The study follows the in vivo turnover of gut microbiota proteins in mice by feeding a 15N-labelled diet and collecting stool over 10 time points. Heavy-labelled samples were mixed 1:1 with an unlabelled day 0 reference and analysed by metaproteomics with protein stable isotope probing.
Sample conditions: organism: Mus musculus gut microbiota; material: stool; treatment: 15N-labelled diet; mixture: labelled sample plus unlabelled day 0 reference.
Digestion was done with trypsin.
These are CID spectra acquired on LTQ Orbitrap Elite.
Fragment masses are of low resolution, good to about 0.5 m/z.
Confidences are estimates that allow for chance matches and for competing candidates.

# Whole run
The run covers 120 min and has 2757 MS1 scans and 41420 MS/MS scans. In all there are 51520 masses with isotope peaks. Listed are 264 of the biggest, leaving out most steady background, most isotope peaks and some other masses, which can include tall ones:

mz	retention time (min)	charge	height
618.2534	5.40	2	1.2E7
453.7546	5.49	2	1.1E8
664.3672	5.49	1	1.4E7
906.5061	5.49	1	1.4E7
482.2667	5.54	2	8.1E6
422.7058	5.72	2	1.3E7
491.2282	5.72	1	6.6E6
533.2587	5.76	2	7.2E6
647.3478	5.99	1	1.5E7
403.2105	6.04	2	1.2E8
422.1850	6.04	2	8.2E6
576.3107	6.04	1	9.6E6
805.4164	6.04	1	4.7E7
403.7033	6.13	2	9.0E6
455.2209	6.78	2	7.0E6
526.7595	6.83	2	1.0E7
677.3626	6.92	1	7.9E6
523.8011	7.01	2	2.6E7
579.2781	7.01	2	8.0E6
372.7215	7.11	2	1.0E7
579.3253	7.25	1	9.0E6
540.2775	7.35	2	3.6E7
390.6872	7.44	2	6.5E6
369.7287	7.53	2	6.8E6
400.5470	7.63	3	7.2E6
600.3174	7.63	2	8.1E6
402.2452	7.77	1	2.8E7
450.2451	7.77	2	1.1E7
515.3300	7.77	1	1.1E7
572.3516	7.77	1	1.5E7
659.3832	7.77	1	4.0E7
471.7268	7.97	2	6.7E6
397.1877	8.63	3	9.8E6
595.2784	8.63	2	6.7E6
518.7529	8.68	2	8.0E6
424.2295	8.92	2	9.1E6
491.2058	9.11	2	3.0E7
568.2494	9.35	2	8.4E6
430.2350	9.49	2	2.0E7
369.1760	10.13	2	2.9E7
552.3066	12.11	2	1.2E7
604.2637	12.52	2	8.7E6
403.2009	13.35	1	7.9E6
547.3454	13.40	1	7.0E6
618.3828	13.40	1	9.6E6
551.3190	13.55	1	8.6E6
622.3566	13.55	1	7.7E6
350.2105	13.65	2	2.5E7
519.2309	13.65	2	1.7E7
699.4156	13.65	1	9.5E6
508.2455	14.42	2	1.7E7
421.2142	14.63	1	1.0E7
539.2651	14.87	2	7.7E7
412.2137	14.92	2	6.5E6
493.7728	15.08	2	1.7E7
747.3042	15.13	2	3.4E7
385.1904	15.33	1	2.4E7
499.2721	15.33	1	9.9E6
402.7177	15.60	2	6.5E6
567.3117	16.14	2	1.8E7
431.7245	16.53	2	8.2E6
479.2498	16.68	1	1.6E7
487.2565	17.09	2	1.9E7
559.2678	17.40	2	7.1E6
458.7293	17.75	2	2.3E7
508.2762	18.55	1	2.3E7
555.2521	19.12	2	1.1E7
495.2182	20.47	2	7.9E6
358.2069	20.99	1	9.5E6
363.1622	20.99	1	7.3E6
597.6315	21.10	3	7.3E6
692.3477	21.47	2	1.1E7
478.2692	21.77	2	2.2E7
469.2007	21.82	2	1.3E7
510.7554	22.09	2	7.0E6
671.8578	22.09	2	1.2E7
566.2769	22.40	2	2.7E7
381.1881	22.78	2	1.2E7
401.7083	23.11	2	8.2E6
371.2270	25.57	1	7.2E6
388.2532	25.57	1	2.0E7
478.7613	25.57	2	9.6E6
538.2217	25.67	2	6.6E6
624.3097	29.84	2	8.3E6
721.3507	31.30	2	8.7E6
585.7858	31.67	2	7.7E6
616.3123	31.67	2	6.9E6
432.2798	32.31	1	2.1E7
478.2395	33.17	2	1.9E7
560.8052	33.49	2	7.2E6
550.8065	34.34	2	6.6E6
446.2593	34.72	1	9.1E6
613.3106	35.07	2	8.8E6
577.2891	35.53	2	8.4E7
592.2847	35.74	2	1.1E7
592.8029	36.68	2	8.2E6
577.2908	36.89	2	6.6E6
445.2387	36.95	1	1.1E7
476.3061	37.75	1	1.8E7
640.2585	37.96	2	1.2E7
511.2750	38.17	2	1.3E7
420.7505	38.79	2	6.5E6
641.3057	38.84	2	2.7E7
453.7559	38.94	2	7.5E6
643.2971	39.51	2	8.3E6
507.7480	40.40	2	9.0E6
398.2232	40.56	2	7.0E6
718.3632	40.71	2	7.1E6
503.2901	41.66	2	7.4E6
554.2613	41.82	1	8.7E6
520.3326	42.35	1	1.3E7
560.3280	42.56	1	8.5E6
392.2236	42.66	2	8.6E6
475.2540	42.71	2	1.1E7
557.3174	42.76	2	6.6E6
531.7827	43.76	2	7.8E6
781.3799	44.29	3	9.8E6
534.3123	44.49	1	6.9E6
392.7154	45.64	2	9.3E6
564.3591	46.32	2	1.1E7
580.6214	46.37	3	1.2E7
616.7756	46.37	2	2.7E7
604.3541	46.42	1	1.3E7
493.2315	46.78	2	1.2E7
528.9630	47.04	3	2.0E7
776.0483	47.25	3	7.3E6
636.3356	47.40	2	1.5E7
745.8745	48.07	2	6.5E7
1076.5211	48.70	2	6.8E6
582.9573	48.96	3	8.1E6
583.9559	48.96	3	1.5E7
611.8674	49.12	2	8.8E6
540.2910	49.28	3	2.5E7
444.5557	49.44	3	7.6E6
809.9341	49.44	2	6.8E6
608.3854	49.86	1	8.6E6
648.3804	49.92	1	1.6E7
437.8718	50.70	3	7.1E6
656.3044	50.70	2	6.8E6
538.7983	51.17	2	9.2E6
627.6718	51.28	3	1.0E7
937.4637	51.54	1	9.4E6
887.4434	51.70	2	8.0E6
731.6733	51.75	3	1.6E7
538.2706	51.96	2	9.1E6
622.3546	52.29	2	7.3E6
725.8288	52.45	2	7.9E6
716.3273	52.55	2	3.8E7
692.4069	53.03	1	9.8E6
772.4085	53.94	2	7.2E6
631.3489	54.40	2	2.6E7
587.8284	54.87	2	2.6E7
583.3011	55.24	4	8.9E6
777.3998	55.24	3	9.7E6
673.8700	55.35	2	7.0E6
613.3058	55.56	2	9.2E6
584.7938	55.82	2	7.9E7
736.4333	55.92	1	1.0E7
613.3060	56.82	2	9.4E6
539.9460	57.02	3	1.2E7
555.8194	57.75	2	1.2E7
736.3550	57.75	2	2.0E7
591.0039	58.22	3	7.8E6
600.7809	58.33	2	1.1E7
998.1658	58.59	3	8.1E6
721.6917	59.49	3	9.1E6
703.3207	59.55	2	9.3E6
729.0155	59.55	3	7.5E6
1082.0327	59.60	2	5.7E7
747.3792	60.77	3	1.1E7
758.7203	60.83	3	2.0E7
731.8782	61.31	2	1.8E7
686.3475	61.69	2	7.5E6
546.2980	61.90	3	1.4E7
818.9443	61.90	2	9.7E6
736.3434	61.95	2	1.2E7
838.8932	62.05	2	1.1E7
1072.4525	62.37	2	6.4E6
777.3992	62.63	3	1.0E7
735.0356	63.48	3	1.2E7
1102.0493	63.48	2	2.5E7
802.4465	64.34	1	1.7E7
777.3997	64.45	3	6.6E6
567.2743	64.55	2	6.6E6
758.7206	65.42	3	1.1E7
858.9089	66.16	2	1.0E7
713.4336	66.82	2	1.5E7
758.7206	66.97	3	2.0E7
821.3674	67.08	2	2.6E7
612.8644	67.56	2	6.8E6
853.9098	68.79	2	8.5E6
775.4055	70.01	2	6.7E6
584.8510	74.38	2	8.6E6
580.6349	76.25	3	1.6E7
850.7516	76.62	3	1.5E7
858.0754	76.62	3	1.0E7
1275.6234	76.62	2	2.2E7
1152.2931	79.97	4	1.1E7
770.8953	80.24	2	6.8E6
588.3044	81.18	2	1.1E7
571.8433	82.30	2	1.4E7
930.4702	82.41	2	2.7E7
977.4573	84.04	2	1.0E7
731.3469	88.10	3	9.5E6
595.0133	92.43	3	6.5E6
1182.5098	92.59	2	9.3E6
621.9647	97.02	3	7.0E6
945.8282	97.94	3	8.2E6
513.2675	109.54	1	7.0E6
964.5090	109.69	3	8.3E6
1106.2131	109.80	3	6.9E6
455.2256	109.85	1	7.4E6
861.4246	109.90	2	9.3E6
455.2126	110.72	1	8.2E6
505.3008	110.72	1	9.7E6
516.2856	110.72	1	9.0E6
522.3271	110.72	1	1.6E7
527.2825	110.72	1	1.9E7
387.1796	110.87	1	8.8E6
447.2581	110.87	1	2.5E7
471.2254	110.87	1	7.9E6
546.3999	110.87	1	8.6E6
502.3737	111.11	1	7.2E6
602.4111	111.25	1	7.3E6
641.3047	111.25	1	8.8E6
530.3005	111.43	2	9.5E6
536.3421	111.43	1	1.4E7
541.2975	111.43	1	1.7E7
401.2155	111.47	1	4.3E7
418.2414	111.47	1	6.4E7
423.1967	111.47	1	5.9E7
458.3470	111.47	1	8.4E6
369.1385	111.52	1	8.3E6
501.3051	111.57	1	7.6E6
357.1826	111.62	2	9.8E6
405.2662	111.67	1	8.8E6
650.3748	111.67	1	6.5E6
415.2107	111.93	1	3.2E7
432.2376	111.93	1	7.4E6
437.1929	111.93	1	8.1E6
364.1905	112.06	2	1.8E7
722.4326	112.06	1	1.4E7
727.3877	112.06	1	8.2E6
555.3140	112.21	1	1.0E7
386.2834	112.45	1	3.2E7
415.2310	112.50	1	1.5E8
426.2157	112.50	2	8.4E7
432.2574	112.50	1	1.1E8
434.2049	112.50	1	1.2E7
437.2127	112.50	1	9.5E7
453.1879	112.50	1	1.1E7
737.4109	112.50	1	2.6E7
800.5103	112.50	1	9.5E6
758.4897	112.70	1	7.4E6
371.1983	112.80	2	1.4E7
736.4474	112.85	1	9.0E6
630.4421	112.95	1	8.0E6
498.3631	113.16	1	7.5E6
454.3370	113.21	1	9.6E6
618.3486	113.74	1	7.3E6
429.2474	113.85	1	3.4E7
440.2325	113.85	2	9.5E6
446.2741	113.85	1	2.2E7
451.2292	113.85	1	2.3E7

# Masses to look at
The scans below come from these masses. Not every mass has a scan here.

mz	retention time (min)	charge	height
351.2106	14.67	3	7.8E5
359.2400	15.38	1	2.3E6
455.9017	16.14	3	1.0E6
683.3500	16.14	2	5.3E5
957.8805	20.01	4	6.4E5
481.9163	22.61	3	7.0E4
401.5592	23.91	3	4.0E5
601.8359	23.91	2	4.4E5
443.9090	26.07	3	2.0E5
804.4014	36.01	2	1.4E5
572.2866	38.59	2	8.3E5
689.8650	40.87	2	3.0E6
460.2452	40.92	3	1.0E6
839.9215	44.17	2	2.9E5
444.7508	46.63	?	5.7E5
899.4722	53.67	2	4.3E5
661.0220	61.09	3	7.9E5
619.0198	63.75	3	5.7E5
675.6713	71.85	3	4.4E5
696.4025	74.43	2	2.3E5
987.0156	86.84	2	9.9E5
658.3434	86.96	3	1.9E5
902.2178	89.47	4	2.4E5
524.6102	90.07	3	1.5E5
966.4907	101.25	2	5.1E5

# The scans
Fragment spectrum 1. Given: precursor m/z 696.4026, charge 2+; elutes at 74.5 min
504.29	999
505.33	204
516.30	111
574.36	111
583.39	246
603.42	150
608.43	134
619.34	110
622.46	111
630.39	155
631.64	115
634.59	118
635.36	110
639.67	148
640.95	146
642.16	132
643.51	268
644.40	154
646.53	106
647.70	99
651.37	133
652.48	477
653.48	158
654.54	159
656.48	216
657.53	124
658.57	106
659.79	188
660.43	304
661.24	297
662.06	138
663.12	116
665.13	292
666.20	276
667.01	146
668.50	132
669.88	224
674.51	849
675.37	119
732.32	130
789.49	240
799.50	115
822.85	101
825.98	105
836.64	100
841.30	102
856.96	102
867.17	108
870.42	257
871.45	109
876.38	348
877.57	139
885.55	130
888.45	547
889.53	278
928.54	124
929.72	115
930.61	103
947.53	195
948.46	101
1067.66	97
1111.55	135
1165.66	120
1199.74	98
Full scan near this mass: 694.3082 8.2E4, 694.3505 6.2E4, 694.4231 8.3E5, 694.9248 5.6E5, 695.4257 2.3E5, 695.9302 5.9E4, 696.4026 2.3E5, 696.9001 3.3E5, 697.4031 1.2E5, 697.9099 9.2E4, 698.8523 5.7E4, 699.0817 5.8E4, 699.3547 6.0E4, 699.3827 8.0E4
Top candidate: ILFAASEGVPFIK
How sure: almost certain, 99%
Peak assignments:
504.29 y4
505.33 y4 isotope
516.30 b5
583.39 y11++
603.42 y5
660.43 y6
732.32 b7
789.49 y7
876.38 y8
877.57 y8 isotope
888.45 b9
889.53 b9 isotope
947.53 y9
948.46 y9 isotope
1165.66 y11

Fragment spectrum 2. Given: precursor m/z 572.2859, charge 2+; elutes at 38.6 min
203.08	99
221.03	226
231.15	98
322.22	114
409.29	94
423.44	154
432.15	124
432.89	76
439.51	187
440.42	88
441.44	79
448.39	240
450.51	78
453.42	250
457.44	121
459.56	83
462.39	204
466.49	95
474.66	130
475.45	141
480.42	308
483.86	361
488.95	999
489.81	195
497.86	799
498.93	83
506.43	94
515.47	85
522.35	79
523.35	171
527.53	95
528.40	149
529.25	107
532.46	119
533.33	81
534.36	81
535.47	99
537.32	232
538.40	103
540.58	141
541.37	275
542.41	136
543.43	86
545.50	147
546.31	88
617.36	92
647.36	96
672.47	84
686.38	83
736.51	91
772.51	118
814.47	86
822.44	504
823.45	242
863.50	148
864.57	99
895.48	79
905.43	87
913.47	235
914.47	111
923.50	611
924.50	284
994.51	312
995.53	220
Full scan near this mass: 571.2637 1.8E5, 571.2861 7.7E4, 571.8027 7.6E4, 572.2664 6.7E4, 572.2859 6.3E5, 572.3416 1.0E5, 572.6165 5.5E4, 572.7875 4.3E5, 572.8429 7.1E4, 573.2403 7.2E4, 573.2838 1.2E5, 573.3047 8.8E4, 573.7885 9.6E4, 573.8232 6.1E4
Top candidate: MVVQHNLTAM
How sure: almost certain, 99%
Peak assignments:
203.08 y2-H2O or a2
221.03 y2
231.15 b2
322.22 y3
457.44 y8++
497.86 b9++ or y9-H2O++
686.38 y6
814.47 y7
822.44 b7
823.45 b7 isotope
905.43 b8-H2O
913.47 y8
914.47 y8 isotope
923.50 b8
924.50 b8 isotope
994.51 b9

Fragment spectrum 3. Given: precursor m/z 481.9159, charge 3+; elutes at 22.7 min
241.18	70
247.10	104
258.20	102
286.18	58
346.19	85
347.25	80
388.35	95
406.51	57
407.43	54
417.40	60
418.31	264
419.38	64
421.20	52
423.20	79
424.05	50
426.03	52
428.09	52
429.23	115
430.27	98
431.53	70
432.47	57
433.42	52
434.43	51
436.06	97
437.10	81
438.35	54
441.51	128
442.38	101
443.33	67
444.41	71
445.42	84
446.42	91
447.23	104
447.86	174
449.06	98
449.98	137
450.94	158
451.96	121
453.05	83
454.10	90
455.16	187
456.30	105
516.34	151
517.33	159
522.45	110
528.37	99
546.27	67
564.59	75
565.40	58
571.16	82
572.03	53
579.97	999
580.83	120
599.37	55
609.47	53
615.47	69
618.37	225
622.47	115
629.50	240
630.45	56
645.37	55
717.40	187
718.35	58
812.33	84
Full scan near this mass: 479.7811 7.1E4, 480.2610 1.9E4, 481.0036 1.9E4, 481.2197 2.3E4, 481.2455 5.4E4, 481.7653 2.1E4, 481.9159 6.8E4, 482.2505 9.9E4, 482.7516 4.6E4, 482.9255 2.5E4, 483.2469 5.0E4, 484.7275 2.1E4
Top candidate: WVDDKGQVQVNR
How sure: almost certain, 99%
Peak assignments:
258.20 a2
286.18 b2
388.35 y3
516.34 y4 or b4
522.45 y9++
579.97 y10++
615.47 y5
629.50 y11++

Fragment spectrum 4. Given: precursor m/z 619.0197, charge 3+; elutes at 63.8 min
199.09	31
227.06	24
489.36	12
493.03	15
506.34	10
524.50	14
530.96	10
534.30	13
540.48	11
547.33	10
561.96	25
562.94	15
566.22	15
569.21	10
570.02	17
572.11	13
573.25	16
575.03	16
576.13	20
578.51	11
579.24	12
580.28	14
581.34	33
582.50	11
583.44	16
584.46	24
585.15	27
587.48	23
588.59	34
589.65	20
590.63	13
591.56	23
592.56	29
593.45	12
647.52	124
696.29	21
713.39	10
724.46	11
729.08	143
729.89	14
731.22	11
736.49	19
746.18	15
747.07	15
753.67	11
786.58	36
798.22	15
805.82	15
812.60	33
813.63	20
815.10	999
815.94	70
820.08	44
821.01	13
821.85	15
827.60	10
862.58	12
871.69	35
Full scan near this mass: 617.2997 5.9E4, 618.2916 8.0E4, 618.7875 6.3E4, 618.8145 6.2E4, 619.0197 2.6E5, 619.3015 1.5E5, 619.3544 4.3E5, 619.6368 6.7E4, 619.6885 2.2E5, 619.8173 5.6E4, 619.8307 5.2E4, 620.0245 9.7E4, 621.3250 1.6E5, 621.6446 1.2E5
Top candidate: LIGDYPVIGIRPTIDGR
How sure: highly likely, 90%
Peak assignments:
199.09 a2
227.06 b2
581.34 y16+++
647.52 y12++
729.08 y13++
786.58 y14++
812.60 b15++
815.10 y15++

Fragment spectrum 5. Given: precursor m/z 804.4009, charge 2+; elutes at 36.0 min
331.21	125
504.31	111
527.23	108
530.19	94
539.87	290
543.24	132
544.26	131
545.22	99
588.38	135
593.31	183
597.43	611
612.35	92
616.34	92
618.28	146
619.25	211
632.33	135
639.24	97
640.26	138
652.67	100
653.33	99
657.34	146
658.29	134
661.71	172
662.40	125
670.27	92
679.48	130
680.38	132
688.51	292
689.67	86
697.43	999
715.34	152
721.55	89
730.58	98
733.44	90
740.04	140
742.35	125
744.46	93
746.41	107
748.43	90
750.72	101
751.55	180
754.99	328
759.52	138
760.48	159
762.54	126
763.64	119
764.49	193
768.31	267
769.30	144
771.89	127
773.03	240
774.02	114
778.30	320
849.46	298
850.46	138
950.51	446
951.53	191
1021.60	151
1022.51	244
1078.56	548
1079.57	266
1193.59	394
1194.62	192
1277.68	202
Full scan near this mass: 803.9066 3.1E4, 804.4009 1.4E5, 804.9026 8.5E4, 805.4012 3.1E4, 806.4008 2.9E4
Top candidate: VDAEN(deam)GATAGKFDLAK
How sure: almost certain, 99%
Peak assignments:
331.21 y3
530.19 b5
539.87 y11++
593.31 y5
597.43 y12++
640.26 b7-H2O
658.29 b7
697.43 y14++
721.55 y6
742.35 b8-NH3
754.99 y15++
778.30 y7
849.46 y8
850.46 y8 isotope
950.51 y9
951.53 y9 isotope
1021.60 y10
1078.56 y11
1079.57 y11 isotope
1193.59 y12
1194.62 y12 isotope
1277.68 b13

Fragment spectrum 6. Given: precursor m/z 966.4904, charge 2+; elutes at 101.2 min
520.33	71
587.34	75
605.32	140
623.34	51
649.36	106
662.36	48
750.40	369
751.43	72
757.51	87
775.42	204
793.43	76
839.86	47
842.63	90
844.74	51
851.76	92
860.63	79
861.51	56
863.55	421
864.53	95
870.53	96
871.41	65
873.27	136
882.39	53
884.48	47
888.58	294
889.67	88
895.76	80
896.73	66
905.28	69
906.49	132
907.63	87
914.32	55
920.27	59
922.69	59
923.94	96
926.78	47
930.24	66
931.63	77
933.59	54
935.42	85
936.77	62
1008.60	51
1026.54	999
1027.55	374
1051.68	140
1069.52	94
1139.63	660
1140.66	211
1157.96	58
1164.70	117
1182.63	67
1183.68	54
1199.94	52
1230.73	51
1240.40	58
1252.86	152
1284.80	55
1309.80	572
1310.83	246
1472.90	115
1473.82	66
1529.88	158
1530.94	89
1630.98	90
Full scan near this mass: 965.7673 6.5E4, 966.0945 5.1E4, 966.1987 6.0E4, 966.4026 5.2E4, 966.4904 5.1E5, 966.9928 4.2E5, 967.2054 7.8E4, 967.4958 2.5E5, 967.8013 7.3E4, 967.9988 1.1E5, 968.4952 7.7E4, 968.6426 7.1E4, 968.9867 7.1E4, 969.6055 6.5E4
Top candidate: TEATGYGLLYITEELMK
How sure: about even, 50%
Other candidates: TEATGYGLLYLTEEMLK (less likely, 20%); TEATGYGLLYITEEMLK (less likely, 20%)
Peak assignments for the leading candidate:
520.33 y4
605.32 b6-H2O
623.34 b6
649.36 y5
662.36 b7-H2O
750.40 y6
751.43 y6 isotope
775.42 b8-H2O
793.43 b8
842.63 y15-H2O++
851.76 y15++
863.55 y7
864.53 y7 isotope
888.58 b9-H2O
889.67 b9-H2O isotope
906.49 b9
907.63 b9 isotope
1008.60 y8-H2O
1026.54 y8
1027.55 y8 isotope
1069.52 b10
1139.63 y9
1140.66 y9 isotope
1164.70 b11-H2O
1182.63 b11
1183.68 b11 isotope
1252.86 y10
1309.80 y11
1310.83 y11 isotope
1472.90 y12
1473.82 y12 isotope
1529.88 y13
1530.94 y13 isotope
1630.98 y14

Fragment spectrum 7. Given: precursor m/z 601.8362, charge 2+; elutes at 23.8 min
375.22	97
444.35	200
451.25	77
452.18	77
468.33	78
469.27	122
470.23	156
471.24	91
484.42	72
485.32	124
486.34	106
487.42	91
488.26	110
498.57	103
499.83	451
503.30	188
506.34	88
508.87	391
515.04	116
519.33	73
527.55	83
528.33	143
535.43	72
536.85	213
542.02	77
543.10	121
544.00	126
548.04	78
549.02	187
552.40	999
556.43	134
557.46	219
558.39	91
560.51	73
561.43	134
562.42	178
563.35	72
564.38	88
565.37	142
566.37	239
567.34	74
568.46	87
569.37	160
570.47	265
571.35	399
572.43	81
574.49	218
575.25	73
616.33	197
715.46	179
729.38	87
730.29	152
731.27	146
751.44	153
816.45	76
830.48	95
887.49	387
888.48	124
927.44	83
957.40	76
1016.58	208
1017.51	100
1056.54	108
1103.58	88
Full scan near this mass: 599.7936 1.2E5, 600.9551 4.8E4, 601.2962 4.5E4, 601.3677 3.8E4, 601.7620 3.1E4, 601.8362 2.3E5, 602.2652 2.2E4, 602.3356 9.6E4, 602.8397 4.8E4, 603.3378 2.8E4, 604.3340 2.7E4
Top candidate: VSEGDVIKVEK
How sure: almost certain, 99%
Peak assignments:
375.22 y3
444.35 y8++
470.23 b5-H2O
485.32 y4-H2O
488.26 b5
499.83 y9-H2O++
503.30 y4
508.87 y9++
552.40 y10++
616.33 y5
715.46 y6
830.48 y7
887.49 y8
888.48 y8 isotope
927.44 b9
1016.58 y9
1017.51 y9 isotope
1056.54 b10
1103.58 y10

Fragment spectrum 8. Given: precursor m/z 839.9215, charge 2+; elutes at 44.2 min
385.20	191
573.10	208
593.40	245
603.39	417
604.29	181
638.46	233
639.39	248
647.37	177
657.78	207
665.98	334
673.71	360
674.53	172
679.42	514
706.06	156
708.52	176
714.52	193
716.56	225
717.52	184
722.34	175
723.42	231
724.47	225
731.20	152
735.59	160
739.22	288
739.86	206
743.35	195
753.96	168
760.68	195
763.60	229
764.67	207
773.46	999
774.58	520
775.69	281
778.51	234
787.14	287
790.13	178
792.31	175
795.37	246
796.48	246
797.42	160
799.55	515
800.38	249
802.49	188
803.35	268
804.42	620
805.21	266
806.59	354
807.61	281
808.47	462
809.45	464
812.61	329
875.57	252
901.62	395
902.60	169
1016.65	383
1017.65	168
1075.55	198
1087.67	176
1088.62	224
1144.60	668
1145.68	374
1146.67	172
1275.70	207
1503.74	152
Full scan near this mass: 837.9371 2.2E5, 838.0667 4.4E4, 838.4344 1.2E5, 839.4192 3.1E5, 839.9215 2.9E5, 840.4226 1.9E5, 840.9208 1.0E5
Top candidate: EAMAMGADKGILVTDR via the M+1 peak
How sure: almost certain, 99%
Peak assignments:
385.20 b4-H2O
573.10 y11++
603.39 y5
604.29 y5 isotope
638.46 y12++
673.71 y13++
716.56 y6
773.46 y7
774.58 y7 isotope
901.62 y8
902.60 y8 isotope
1016.65 y9
1017.65 y9 isotope
1075.55 b11
1087.67 y10
1144.60 y11
1145.68 y11 isotope
1275.70 y12
1503.74 b15

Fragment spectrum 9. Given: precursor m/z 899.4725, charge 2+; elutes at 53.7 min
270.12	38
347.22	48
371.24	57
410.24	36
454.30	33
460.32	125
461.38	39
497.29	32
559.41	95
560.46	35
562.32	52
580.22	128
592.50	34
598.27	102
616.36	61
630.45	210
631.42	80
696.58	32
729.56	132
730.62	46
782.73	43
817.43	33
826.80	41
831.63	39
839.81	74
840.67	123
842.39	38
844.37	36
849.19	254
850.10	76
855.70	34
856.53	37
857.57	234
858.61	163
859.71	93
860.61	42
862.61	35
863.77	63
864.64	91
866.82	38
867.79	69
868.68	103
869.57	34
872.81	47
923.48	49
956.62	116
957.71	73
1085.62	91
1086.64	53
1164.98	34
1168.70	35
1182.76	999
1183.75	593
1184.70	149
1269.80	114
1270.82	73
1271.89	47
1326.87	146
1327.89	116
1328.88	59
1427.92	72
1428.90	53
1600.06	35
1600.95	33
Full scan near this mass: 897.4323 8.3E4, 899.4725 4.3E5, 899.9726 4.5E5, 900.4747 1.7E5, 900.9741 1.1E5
Top candidate: TPGDTGSPEVQVAVLTAR
How sure: almost certain, 99%
Peak assignments:
347.22 y3
371.24 b4
454.30 b5-H2O
460.32 y4
461.38 y4 isotope
559.41 y5
560.46 y5 isotope
598.27 b7-H2O
616.36 b7
630.45 y6
631.42 y6 isotope
729.56 y7
730.62 y7 isotope
842.39 b9
849.19 y17++
857.57 y8
858.61 y8 isotope
923.48 b10-H2O
956.62 y9
957.71 y9 isotope
1085.62 y10
1086.64 y10 isotope
1168.70 b12
1182.76 y11
1183.75 y11 isotope
1269.80 y12
1270.82 y12 isotope
1326.87 y13
1327.89 y13 isotope
1427.92 y14
1428.90 y14 isotope

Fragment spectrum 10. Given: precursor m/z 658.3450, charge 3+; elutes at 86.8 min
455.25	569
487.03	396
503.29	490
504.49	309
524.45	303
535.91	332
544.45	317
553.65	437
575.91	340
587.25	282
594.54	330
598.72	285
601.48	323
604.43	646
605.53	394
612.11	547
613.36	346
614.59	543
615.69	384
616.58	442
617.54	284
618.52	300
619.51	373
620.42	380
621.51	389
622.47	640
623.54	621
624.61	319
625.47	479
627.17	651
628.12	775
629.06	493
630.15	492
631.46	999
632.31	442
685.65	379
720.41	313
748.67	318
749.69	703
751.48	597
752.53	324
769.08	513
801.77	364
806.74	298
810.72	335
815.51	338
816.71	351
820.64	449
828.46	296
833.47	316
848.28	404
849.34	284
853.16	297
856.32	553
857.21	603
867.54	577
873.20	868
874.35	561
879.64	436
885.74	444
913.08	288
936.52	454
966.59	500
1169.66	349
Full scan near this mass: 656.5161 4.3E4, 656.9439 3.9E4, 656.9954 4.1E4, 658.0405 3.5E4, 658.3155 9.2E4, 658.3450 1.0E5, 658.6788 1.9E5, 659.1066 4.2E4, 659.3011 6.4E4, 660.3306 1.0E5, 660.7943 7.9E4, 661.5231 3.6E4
Top candidate: FLSQPFFVAGQFTGLEGK
How sure: almost certain, 99%
Peak assignments:
503.29 y5
604.43 y6
612.11 b11++
685.65 b12++
720.41 b6
749.69 y14++
751.48 y7
752.53 y7 isotope
857.21 y16++
867.54 b7
879.64 y8
885.74 b16++
936.52 y9
966.59 b8

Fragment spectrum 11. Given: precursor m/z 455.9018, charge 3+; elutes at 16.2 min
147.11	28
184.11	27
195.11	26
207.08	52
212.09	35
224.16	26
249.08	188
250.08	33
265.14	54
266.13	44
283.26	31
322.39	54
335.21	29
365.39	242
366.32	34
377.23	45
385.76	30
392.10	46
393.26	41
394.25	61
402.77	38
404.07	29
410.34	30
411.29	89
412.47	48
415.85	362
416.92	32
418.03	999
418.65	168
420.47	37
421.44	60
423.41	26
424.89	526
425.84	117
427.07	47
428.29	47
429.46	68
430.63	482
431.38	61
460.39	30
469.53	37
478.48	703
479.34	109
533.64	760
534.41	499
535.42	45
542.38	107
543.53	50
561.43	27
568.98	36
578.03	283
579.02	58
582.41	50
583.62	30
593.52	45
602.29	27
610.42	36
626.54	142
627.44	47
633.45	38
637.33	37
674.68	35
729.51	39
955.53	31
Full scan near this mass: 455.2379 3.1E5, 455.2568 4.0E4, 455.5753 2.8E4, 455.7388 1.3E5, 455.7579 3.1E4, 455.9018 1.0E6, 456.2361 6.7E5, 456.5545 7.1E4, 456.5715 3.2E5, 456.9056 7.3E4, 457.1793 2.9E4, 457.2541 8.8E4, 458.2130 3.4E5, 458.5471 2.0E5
Top candidate: NPAQPEFHQAVK
How sure: almost certain, 99%
Peak assignments:
147.11 y1
184.11 a2
195.11 b2-NH3
212.09 b2
265.14 b3-H2O
283.26 b3
365.39 y6++
411.29 b4
418.03 y11+++
478.48 y8++
542.38 y9++
578.03 y10++
582.41 y5
610.42 b11++
626.54 y11++
637.33 b6
729.51 y6
955.53 y8

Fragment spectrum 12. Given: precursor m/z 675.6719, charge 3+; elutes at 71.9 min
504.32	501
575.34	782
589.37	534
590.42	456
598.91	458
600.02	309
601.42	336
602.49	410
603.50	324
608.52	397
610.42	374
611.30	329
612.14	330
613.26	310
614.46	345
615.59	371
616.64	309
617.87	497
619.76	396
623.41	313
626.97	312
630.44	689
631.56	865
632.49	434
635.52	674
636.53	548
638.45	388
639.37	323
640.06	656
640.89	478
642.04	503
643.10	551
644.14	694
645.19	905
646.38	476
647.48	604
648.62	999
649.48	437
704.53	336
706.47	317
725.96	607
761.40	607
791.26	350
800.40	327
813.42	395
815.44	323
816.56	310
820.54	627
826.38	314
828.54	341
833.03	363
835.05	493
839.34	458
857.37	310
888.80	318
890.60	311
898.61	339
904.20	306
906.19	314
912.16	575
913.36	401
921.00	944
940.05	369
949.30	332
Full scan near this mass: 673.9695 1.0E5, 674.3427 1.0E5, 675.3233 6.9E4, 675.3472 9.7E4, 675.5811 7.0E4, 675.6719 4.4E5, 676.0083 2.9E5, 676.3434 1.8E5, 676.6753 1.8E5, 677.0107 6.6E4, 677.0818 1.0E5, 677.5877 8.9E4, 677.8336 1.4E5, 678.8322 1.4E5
Top candidate: ALYPHMTVYENMAFPLK
How sure: almost certain, 99%
Peak assignments:
504.32 y4
575.34 y5
706.47 y6
725.96 b12++
761.40 b13++
820.54 y7
835.05 b14++
921.00 y15++
940.05 b16++

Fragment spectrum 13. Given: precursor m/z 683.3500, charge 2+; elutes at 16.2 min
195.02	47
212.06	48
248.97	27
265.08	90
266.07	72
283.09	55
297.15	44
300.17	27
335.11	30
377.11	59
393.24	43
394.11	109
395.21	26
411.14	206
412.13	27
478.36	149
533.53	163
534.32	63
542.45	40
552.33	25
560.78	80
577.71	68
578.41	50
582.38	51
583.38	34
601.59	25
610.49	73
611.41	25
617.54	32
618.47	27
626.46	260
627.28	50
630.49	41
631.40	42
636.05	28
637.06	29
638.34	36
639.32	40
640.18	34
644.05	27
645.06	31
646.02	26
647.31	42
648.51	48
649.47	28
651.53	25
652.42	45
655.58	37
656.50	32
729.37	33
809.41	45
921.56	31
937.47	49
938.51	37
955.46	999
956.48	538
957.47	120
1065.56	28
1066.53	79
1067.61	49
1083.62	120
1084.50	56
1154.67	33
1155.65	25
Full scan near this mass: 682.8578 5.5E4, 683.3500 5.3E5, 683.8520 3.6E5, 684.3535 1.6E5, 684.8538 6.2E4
The same neutral mass as scan 11, at another charge and at about the same time. The peaks in common include that scan's b2, b3, b4, y5, y6, y8, y8++ and y11++.
Top candidate: NPAQPEFHQAVK
How sure: almost certain, 99%
Peak assignments:
195.02 b2-NH3
212.06 b2
265.08 b3-H2O
283.09 b3
300.17 y3-NH3
393.24 b4-H2O
394.11 b4-NH3
395.21 b4-NH3 isotope
411.14 b4
412.13 b4 isotope
478.36 y8++
533.53 y9-H2O++
560.78 b10++
582.38 y5
626.46 y11++
729.37 y6
937.47 y8-H2O
955.46 y8
956.48 y8 isotope
1065.56 y9-H2O
1066.53 y9-NH3
1067.61 y9-NH3 isotope
1083.62 y9
1084.50 y9 isotope
1154.67 y10
1155.65 y10 isotope

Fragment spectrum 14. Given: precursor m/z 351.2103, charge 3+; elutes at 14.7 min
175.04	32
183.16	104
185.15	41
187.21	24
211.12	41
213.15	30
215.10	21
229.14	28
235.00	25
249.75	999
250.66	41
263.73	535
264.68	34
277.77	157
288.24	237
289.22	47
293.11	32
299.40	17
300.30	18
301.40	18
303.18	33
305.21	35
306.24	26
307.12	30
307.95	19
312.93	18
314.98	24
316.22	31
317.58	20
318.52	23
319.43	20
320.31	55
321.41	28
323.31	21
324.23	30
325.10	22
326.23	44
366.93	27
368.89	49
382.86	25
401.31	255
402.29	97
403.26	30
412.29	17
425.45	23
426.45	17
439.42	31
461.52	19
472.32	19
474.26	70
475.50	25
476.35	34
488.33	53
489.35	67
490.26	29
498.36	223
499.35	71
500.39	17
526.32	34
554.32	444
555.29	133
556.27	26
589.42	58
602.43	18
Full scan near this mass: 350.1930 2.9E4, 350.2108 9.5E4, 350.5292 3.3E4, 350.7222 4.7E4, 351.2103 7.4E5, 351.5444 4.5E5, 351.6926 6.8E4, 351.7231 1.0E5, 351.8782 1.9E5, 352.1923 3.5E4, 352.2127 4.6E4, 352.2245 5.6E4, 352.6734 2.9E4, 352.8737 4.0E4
Top candidate: YRPHPLLR
How sure: almost certain, 99%
Peak assignments:
249.75 y4++
277.77 b4++
288.24 y2
303.18 b2-NH3
401.31 y3
402.29 y3 isotope
498.36 y4
499.35 y4 isotope
554.32 b4
555.29 b4 isotope

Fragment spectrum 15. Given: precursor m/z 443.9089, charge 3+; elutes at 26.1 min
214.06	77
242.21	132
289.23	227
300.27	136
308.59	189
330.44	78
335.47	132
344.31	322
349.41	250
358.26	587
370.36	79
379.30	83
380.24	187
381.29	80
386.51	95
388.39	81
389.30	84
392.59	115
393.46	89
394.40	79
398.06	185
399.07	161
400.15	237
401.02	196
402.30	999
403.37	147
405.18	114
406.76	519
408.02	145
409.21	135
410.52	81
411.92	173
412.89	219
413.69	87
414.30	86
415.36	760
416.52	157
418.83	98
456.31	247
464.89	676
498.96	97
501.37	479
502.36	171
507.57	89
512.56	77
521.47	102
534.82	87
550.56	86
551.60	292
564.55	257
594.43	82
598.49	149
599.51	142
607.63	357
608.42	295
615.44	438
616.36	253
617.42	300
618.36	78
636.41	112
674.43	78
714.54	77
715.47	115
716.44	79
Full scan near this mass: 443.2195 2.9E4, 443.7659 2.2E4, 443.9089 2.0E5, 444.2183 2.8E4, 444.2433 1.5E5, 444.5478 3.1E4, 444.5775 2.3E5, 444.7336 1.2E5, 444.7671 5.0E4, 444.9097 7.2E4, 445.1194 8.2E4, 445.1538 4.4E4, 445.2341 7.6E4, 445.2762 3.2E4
Top candidate: GGHHLNVNVLNR
How sure: almost certain, 99%
Peak assignments:
289.23 y2
389.30 b4
402.30 y3
403.37 y3 isotope
464.89 b9++
501.37 y4
512.56 b10-H2O++
521.47 b10++
615.44 y5
714.54 y6
715.47 b7

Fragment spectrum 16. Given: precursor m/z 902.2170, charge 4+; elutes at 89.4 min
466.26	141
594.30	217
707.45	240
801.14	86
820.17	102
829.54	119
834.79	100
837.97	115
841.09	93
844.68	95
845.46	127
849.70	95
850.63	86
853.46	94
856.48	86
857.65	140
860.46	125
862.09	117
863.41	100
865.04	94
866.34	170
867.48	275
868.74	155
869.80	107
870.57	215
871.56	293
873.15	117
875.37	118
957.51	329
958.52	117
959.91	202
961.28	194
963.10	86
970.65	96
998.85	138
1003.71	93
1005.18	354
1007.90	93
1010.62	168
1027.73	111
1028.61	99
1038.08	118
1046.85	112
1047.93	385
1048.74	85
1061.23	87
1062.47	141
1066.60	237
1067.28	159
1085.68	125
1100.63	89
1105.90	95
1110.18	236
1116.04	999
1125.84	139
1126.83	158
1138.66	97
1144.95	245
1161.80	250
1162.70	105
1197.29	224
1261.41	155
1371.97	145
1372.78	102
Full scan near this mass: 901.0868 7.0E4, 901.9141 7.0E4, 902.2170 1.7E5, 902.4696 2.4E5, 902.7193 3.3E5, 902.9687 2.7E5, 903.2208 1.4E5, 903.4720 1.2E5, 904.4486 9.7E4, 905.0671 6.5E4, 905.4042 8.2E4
Top candidate: TLAIPVNKPGRFESFFLSSTEAQQSYLQGFSR
How sure: almost certain, 99%
Peak assignments:
466.26 y4
594.30 y5
707.45 y6
829.54 b15++
853.46 y7-NH3
870.57 y7
957.51 y8
958.52 y8 isotope
1046.85 b19++
1047.93 b28+++
1085.68 y9
1116.04 b30+++
1161.80 b21++
1197.29 b22++
1261.41 b23++

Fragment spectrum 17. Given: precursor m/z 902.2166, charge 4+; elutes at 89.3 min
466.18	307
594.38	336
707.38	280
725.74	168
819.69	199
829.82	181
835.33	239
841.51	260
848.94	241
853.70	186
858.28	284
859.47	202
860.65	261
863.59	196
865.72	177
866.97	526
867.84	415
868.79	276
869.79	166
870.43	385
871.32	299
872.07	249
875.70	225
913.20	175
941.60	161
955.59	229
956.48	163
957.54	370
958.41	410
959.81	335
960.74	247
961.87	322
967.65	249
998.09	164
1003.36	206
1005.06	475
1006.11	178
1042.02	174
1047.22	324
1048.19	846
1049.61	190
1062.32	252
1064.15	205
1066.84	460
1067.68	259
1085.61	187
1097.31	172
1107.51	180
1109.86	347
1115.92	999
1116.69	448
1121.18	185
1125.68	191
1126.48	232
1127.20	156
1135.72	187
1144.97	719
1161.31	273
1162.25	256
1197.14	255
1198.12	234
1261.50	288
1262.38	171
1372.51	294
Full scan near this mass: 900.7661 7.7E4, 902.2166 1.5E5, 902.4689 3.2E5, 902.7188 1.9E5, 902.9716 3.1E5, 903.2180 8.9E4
Same precursor as scan 16 and at about the same time. Recurring here: scan 16's b23++, b30+++, y4, y5, y6, y7, y8 and y9.
Top candidate: TLAIPVNKPGRFESFFLSSTEAQQSYLQGFSR
How sure: almost certain, 99%
Peak assignments:
466.18 y4
594.38 y5
707.38 y6
870.43 y7
957.54 y8
959.81 b17++
1003.36 b18++
1005.06 b27+++
1066.84 b29+++
1085.61 y9
1097.31 b20++
1115.92 b30+++
1144.97 b31+++
1197.14 b22++
1261.50 b23++

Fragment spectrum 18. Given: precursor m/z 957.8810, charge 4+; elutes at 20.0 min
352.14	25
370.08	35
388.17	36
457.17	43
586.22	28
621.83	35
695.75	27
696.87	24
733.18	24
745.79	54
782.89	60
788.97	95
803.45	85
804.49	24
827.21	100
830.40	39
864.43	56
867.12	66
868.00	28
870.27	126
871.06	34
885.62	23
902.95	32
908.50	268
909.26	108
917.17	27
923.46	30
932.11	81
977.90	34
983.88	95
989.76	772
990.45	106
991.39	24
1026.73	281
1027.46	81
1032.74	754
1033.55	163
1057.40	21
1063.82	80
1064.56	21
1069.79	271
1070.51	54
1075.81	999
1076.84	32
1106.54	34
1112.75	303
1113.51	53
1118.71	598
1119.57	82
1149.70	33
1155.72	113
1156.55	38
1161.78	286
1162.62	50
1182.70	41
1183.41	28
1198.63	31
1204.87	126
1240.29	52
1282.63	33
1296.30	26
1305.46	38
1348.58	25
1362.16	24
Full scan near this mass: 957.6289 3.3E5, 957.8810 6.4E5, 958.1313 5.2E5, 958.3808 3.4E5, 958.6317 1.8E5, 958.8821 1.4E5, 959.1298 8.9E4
Top candidate: ESEEEEEDQDEDEEQDKESQESEGSESQREPR via the M+1 peak
How sure: highly likely, 85%
Peak assignments:
457.17 b4-H2O
586.22 b5-H2O
733.18 b6
788.97 y20+++
803.45 y14++
827.21 y21+++
870.27 y22+++
908.50 y23+++
932.11 y16++
989.76 y17++ or y25+++
1027.46 y9-H2O
1032.74 y26+++
1075.81 y27+++
1155.72 b19++ or y29-H2O+++
1161.78 y29+++
1182.70 y20++
1204.87 y30+++
1240.29 y21++
1362.16 y23++

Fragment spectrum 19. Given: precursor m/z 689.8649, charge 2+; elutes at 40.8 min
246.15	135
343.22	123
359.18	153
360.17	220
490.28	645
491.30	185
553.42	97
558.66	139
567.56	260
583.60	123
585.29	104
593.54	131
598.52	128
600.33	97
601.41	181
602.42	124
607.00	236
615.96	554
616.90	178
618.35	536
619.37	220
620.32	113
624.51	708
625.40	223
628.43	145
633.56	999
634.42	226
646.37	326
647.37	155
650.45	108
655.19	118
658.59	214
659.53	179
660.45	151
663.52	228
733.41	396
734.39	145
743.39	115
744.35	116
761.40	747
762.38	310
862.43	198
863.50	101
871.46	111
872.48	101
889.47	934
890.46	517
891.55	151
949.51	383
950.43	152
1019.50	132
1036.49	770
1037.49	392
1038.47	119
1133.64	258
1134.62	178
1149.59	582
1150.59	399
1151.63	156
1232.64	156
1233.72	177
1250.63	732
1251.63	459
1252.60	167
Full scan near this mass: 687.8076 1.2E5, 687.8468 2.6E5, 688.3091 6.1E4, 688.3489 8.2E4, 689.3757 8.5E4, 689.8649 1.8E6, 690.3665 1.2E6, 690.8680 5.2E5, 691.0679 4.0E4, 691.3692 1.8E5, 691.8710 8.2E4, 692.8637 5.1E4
Top candidate: KTISSEDKPFNL
How sure: almost certain, 99%
Peak assignments:
246.15 y2
343.22 b3
490.28 y4
491.30 y4 isotope
600.33 y5-H2O
618.35 y5
619.37 y5 isotope
624.51 b11++
628.43 b6-H2O
646.37 b6
647.37 b6 isotope
733.41 y6
734.39 y6 isotope
743.39 b7-H2O
744.35 b7-NH3
761.40 b7
762.38 b7 isotope
862.43 y7
863.50 y7 isotope
871.46 b8-H2O
889.47 b8
890.46 b8 isotope
949.51 y8
950.43 y8 isotope
1019.50 y9-NH3
1036.49 y9
1037.49 y9 isotope
1133.64 b10
1134.62 b10 isotope
1149.59 y10
1150.59 y10 isotope
1232.64 y11-H2O
1250.63 y11
1251.63 y11 isotope

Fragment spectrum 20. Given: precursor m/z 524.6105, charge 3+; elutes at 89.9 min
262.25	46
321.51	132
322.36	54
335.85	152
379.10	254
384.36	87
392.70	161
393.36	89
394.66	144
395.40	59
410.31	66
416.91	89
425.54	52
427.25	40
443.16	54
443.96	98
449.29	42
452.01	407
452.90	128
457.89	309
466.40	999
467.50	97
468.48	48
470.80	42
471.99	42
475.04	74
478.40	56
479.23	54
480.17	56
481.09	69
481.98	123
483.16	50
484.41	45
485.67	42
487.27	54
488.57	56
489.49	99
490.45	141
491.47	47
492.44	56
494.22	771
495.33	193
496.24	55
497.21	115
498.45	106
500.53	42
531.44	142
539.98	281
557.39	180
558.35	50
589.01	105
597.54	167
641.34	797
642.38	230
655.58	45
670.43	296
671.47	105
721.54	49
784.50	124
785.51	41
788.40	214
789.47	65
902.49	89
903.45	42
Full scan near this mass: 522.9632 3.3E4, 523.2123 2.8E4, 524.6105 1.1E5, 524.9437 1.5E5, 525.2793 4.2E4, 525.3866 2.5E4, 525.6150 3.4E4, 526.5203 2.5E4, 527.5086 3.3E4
Top candidate: GRVPFINFFDGFR
How sure: almost certain, 99%
Peak assignments:
335.85 b6++
379.10 y3
392.70 b7++
394.66 y6++
410.31 b4
452.01 y7++
466.40 b8++
494.22 y4
495.33 y4 isotope
539.98 b9++
557.39 b5
558.35 b5 isotope
597.54 b10++
641.34 y5
642.38 y5 isotope
670.43 b6
671.47 b6 isotope
784.50 b7
785.51 b7 isotope
788.40 y6
789.47 y6 isotope
902.49 y7
903.45 y7 isotope

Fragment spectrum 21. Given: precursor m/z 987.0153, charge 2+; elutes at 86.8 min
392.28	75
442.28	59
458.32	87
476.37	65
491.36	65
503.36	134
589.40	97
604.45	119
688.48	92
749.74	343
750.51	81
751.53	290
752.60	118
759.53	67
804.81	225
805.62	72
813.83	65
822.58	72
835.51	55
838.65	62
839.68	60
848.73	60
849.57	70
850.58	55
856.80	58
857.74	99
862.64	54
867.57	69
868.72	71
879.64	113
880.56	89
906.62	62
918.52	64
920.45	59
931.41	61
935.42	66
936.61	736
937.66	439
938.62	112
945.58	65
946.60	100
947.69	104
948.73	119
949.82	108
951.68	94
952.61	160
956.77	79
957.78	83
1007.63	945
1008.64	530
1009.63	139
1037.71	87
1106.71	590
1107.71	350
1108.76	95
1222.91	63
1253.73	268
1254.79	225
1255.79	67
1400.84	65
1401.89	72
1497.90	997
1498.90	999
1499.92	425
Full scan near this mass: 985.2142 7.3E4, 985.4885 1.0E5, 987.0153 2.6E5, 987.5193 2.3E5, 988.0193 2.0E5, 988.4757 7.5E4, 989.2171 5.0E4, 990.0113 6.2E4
The same neutral mass as scan 10, in a different charge state and at about the same time. Recurring here: that scan's b7, y5, y6, y7, y8, y9 and y14++.
Top candidate: FLSQPFFVAGQFTGLEGK
How sure: almost certain, 99%
Peak assignments:
458.32 b4-H2O
476.37 b4
503.36 y5
604.45 y6
749.74 y14++
751.53 y7
752.60 y7 isotope
849.57 b7-H2O
862.64 y8-NH3
867.57 b7
879.64 y8
918.52 y9-H2O
936.61 y9
937.66 y9 isotope
948.73 b8-H2O
1007.63 y10
1008.64 y10 isotope
1037.71 b9
1106.71 y11
1107.71 y11 isotope
1222.91 b11
1253.73 y12
1254.79 y12 isotope
1400.84 y13
1497.90 y14
1498.90 y14 isotope

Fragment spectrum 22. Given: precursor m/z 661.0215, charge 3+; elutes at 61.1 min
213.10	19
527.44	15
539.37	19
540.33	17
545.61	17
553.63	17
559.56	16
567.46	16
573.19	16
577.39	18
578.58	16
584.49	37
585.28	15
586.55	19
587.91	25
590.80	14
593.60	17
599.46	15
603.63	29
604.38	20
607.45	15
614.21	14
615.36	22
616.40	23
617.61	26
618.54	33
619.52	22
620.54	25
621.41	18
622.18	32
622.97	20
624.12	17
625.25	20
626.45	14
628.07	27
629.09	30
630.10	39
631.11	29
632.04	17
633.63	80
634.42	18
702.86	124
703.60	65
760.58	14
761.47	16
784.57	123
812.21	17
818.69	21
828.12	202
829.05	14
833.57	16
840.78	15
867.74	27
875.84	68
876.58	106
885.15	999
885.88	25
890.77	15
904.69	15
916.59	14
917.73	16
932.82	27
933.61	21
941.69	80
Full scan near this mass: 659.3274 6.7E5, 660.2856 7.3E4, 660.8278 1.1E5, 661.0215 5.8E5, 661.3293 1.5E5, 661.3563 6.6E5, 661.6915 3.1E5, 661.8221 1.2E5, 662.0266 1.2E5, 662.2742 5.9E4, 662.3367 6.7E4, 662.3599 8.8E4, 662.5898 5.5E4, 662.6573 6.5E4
Top candidate: VLNSYGISSIEEAEKITK
How sure: almost certain, 99%
Peak assignments:
616.40 b6-H2O
702.86 y13++
784.57 y14++
828.12 y15++
867.74 b16++
885.15 y16++
941.69 y17++

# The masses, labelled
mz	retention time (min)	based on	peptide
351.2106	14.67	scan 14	YRPHPLLR
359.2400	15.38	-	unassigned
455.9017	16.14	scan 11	NPAQPEFHQAVK
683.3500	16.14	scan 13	NPAQPEFHQAVK
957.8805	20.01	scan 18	ESEEEEEDQDEDEEQDKESQESEGSESQREPR via the M+1 peak
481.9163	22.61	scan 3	WVDDKGQVQVNR
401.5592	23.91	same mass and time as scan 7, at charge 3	VSEGDVIKVEK
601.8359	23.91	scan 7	VSEGDVIKVEK
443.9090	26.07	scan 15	GGHHLNVNVLNR
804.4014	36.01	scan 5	VDAEN(deam)GATAGKFDLAK
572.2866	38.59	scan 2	MVVQHNLTAM
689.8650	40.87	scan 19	KTISSEDKPFNL
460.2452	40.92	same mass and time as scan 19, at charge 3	KTISSEDKPFNL
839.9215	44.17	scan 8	EAMAMGADKGILVTDR via the M+1 peak
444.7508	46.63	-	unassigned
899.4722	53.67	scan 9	TPGDTGSPEVQVAVLTAR
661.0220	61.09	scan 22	VLNSYGISSIEEAEKITK
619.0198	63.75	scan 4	LIGDYPVIGIRPTIDGR
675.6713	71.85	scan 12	ALYPHMTVYENMAFPLK
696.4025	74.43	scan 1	ILFAASEGVPFIK
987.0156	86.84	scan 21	FLSQPFFVAGQFTGLEGK
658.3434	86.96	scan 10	FLSQPFFVAGQFTGLEGK
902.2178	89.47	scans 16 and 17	TLAIPVNKPGRFESFFLSSTEAQQSYLQGFSR
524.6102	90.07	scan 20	GRVPFINFFDGFR
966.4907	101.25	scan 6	TEATGYGLLYITEELMK (uncertain)